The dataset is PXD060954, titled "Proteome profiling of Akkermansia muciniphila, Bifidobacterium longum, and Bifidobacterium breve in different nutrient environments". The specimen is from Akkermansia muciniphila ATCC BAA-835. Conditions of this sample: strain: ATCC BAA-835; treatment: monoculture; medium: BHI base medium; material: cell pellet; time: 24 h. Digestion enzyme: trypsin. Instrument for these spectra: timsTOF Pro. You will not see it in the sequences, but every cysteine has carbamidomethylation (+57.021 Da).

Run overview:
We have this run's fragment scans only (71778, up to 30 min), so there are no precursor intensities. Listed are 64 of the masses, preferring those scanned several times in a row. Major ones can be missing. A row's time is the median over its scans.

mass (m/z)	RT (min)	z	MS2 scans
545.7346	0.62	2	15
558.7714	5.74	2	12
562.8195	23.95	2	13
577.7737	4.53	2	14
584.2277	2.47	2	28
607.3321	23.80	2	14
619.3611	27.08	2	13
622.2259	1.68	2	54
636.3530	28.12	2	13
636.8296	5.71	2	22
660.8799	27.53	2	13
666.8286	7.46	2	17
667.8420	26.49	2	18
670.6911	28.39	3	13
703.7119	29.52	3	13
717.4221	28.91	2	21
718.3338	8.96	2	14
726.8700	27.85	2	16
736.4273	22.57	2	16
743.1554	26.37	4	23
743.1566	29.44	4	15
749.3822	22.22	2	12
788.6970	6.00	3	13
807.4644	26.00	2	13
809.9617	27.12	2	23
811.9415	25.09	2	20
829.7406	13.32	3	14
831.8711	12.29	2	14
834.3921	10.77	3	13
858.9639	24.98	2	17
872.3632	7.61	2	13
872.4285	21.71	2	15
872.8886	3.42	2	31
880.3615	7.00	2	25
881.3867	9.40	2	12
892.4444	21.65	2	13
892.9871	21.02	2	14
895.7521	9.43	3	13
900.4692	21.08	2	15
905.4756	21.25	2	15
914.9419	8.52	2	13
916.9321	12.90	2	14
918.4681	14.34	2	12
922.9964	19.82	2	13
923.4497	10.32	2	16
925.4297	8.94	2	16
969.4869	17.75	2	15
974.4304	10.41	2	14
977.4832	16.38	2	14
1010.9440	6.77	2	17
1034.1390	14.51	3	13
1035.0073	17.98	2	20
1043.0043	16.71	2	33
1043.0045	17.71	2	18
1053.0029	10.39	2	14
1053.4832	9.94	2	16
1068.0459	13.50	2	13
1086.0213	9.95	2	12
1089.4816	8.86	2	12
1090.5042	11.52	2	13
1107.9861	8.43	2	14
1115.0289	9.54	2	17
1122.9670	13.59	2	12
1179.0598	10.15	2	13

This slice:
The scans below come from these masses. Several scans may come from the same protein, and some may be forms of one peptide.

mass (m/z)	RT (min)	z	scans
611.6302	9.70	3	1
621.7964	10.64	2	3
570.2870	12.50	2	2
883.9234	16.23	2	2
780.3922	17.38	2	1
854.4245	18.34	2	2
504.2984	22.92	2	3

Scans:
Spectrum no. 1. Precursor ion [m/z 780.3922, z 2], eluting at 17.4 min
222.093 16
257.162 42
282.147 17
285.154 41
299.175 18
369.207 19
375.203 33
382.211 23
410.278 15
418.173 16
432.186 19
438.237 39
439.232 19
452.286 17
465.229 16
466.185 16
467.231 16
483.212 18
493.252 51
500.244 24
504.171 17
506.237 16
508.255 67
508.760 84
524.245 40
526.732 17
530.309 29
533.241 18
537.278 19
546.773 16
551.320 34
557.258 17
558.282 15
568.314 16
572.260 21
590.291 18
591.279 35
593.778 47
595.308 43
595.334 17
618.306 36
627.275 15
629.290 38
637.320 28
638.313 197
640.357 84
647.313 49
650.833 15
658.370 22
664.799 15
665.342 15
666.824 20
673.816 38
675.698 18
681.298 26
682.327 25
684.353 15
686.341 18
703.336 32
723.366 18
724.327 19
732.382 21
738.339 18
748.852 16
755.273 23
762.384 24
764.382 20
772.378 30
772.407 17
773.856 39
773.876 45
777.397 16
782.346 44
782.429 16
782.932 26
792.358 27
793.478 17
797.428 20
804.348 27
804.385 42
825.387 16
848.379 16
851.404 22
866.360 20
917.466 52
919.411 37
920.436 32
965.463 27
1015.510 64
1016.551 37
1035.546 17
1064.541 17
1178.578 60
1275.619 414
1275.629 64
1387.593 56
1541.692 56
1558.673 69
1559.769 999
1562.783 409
Putative IDs:
1) NGIPYPWHYGVTR 90%
Protein: Glycosyl transferase family 2 (Amuc_2081, B2UPB9)
Ion assignments: 257.162 -> a3; 285.154 -> b3; 382.211 -> b4; 508.255 -> y8^2; 508.760 -> y8^2 isotope; 595.308 -> y5; 638.313 -> y10^2; 686.341 -> y11-NH3^2; 723.366 -> y12^2; 732.382 -> y6; 965.463 -> b8; 1015.510 -> y8; 1178.578 -> y9; 1275.629 -> y10; 1559.769 -> prec

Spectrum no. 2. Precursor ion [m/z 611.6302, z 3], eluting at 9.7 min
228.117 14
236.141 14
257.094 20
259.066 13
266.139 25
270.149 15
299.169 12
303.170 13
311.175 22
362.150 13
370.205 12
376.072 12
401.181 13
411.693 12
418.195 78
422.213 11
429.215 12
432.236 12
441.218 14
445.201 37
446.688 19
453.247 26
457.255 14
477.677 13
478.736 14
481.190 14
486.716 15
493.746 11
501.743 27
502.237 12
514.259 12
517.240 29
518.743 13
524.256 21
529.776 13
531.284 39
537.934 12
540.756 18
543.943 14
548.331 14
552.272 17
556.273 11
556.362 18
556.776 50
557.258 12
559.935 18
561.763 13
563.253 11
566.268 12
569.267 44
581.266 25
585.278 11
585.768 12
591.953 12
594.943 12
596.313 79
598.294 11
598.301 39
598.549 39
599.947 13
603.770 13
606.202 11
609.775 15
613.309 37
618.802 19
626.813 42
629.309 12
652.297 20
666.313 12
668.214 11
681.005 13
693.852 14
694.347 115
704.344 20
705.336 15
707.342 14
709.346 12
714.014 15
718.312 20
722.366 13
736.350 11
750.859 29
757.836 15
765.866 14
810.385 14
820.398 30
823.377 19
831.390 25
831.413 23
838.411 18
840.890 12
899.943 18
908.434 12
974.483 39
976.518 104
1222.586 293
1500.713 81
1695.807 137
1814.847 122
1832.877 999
Putative IDs:
1) HGTDAVHGNLHYIN[Deamidated]GAR 70%
Protein: Glycosyl transferase family 2 (Amuc_2081, B2UPB9), if the peptide is right
Ion assignments: 401.181 -> y4-NH3; 445.201 -> b9^2; 501.743 -> b10^2; 514.259 -> y5-NH3; 529.776 -> y9^2; 531.284 -> y5; 561.763 -> b11-NH3^2; 563.253 -> b6-H2O; 581.266 -> b6; 626.813 -> y11^2; 694.347 -> y6; 765.866 -> b14^2; 831.413 -> y7; 1695.807 -> y16; 1832.877 -> prec

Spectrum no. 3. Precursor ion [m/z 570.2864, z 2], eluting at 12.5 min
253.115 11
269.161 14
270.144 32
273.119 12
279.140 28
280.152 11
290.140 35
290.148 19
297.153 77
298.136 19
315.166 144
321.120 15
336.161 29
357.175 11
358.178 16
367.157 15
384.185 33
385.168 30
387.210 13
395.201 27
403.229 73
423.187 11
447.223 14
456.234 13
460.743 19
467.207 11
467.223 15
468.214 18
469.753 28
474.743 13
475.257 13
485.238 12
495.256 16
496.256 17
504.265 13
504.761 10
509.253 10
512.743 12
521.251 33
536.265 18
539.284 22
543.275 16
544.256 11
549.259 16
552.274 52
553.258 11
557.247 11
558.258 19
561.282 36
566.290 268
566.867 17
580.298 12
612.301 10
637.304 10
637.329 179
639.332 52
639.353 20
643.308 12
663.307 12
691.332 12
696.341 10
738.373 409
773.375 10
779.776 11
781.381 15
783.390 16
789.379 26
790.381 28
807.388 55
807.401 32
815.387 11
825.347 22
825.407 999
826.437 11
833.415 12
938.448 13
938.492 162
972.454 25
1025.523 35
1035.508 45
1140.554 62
Putative IDs:
1) NSISTAYIDR 99%
Protein: Glycosyl transferase family 2 (Amuc_2081, B2UPB9)
Ion assignments: 273.119 -> y2-NH3; 290.148 -> y2; 297.153 -> b3-H2O; 298.136 -> b3-NH3; 315.166 -> b3; 384.185 -> b4-H2O; 385.168 -> b4-NH3; 403.229 -> y3; 423.187 -> int STAY; 460.743 -> y8-H2O^2; 469.753 -> y8^2; 485.238 -> b5-H2O; 504.265 -> y9-H2O^2; 549.259 -> y4-NH3; 561.282 -> prec-H2O^2; 566.290 -> y4; 637.329 -> y5; 738.373 -> y6; 807.401 -> y7-H2O; 825.407 -> y7; 938.492 -> y8; 1025.523 -> y9

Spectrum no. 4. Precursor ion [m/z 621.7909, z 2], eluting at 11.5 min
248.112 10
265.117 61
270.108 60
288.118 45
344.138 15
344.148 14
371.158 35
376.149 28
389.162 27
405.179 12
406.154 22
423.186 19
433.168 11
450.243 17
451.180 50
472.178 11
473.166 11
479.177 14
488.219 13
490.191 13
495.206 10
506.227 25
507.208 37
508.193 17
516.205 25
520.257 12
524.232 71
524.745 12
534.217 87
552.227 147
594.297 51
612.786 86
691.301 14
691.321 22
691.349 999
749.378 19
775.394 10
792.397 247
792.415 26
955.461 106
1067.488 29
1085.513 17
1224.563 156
Putative IDs:
1) GTEYTPGSFQR 99%
Protein: Glycosyl transferase family 2 (Amuc_2081, B2UPB9)
Ion assignments: 265.117 -> int YT; 270.108 -> b3-H2O; 288.118 -> b3; 423.186 -> a4; 433.168 -> b4-H2O; 450.243 -> y3; 451.180 -> b4; 495.206 -> int TEYT; 524.232 -> a5; 534.217 -> b5-H2O; 552.227 -> b5; 594.297 -> y5; 612.786 -> prec-H2O^2; 691.349 -> y6; 792.397 -> y7; 955.461 -> y8

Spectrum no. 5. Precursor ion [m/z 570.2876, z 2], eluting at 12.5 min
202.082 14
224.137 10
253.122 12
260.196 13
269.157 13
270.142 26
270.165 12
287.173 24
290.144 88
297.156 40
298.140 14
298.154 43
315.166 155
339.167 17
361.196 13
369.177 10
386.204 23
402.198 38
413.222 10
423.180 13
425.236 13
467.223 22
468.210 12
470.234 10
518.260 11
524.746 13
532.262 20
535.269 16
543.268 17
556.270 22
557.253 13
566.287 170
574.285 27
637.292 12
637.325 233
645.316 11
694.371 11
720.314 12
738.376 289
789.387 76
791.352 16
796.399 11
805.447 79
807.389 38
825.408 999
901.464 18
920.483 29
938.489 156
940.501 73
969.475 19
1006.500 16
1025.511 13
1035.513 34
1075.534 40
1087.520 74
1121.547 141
Same precursor as scan 3 and at about the same time. Shared peaks include that scan's b3, y2, y4, y5, y6, y7, y8 and y9.
Putative IDs:
1) NSISTAYIDR 99%
Protein: Glycosyl transferase family 2 (Amuc_2081, B2UPB9)
Ion assignments: 202.082 -> b2; 287.173 -> a3; 290.144 -> y2; 297.156 -> b3-H2O; 298.140 -> b3-NH3; 315.166 -> b3; 386.204 -> y3-NH3; 402.198 -> b4; 556.270 -> b6-H2O; 557.253 -> b6-NH3; 566.287 -> y4; 574.285 -> b6; 637.325 -> y5; 720.314 -> b7-NH3; 738.376 -> y6; 807.389 -> y7-H2O; 825.408 -> y7; 920.483 -> y8-H2O; 938.489 -> y8; 1025.511 -> y9

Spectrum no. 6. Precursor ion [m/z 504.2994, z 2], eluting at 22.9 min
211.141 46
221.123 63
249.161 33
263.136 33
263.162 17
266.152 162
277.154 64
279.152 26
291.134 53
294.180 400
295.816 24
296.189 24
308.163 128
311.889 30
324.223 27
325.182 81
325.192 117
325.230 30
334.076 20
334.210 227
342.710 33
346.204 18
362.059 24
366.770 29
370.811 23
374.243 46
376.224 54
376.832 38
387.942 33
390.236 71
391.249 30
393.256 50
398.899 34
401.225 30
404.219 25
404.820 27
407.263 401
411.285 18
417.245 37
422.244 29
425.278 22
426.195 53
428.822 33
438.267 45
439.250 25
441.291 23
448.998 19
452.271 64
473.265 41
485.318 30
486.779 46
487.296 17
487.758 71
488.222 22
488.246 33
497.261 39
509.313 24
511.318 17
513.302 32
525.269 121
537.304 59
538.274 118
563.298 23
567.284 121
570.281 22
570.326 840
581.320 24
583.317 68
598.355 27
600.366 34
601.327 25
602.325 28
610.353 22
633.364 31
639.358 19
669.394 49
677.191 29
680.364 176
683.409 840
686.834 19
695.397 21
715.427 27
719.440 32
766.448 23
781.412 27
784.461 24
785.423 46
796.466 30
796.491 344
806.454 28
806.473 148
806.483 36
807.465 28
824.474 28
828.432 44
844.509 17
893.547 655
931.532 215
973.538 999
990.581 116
Putative IDs:
1) NPILYLFK 99%
Protein: Glycosyl transferase family 2 (Amuc_2081, B2UPB9)
Ion assignments: 211.141 -> int PI; 277.154 -> y2-NH3; 294.180 -> y2; 308.163 -> b3-NH3; 390.236 -> y3-NH3; 407.263 -> y3; 438.267 -> b4; 537.304 -> int LYLF; 570.326 -> y4; 583.317 -> b5-H2O; 601.327 -> b5; 683.409 -> y5; 796.491 -> y6; 893.547 -> y7

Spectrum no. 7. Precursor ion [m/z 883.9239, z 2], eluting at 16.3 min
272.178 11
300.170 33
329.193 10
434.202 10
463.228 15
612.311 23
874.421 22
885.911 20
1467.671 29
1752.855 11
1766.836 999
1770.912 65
Putative IDs:
1) WLSEPDKGIYDAMNK 60%
Protein: Glycosyl transferase family 2 (Amuc_2081, B2UPB9), if the peptide is right
Ion assignments: 272.178 -> a2; 300.170 -> b2; 463.228 -> y4; 1467.671 -> y13; 1766.836 -> prec

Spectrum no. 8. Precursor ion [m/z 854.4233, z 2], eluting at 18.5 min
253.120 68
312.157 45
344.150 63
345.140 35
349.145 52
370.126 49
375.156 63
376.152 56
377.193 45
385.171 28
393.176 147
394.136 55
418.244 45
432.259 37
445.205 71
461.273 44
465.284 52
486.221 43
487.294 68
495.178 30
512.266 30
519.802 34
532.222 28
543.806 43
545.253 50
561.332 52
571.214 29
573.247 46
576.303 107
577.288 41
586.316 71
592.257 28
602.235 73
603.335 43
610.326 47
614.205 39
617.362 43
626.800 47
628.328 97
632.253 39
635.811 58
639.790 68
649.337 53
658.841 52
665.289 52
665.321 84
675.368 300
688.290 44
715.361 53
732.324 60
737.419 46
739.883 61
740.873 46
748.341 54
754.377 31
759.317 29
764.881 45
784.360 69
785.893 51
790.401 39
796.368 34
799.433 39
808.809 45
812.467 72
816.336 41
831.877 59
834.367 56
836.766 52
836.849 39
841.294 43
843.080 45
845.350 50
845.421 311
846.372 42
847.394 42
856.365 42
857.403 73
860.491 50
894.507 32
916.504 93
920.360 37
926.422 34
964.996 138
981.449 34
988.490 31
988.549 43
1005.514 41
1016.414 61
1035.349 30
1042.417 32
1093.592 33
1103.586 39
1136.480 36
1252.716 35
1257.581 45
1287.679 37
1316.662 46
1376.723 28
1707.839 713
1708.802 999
Putative IDs:
1) QTYPDVESIVVDGASK 90%
Protein: Glycosyl transferase family 2 (Amuc_2081, B2UPB9)
Ion assignments: 376.152 -> b3-NH3; 393.176 -> b3; 576.303 -> y6; 649.337 -> y13-H2O^2; 675.368 -> y7; 739.883 -> y14^2; 790.401 -> y15^2; 816.336 -> b7-NH3; 845.421 -> prec-H2O^2; 1103.586 -> y11

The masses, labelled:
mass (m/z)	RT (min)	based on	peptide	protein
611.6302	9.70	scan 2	HGTDAVHGNLHYIN[Deamidated]GAR (uncertain)	Glycosyl transferase family 2 (B2UPB9), if the peptide is right
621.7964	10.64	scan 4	GTEYTPGSFQR	Glycosyl transferase family 2 (B2UPB9)
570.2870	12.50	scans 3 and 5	NSISTAYIDR	Glycosyl transferase family 2 (B2UPB9)
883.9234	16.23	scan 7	WLSEPDKGIYDAMNK (uncertain)	Glycosyl transferase family 2 (B2UPB9), if the peptide is right
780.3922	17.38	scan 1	NGIPYPWHYGVTR	Glycosyl transferase family 2 (B2UPB9)
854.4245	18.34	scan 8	QTYPDVESIVVDGASK	Glycosyl transferase family 2 (B2UPB9)
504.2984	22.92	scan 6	NPILYLFK	Glycosyl transferase family 2 (B2UPB9)

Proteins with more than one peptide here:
- Scans 1, 3, 4, 5, 6 and 8: 5 peptides of Glycosyl transferase family 2 (Amuc_2081, B2UPB9). These scans cover residues 26-41, 134-144, 186-195, 227-239 and 249-256 of its 258 residues. Scans 2 and 7 may belong here too.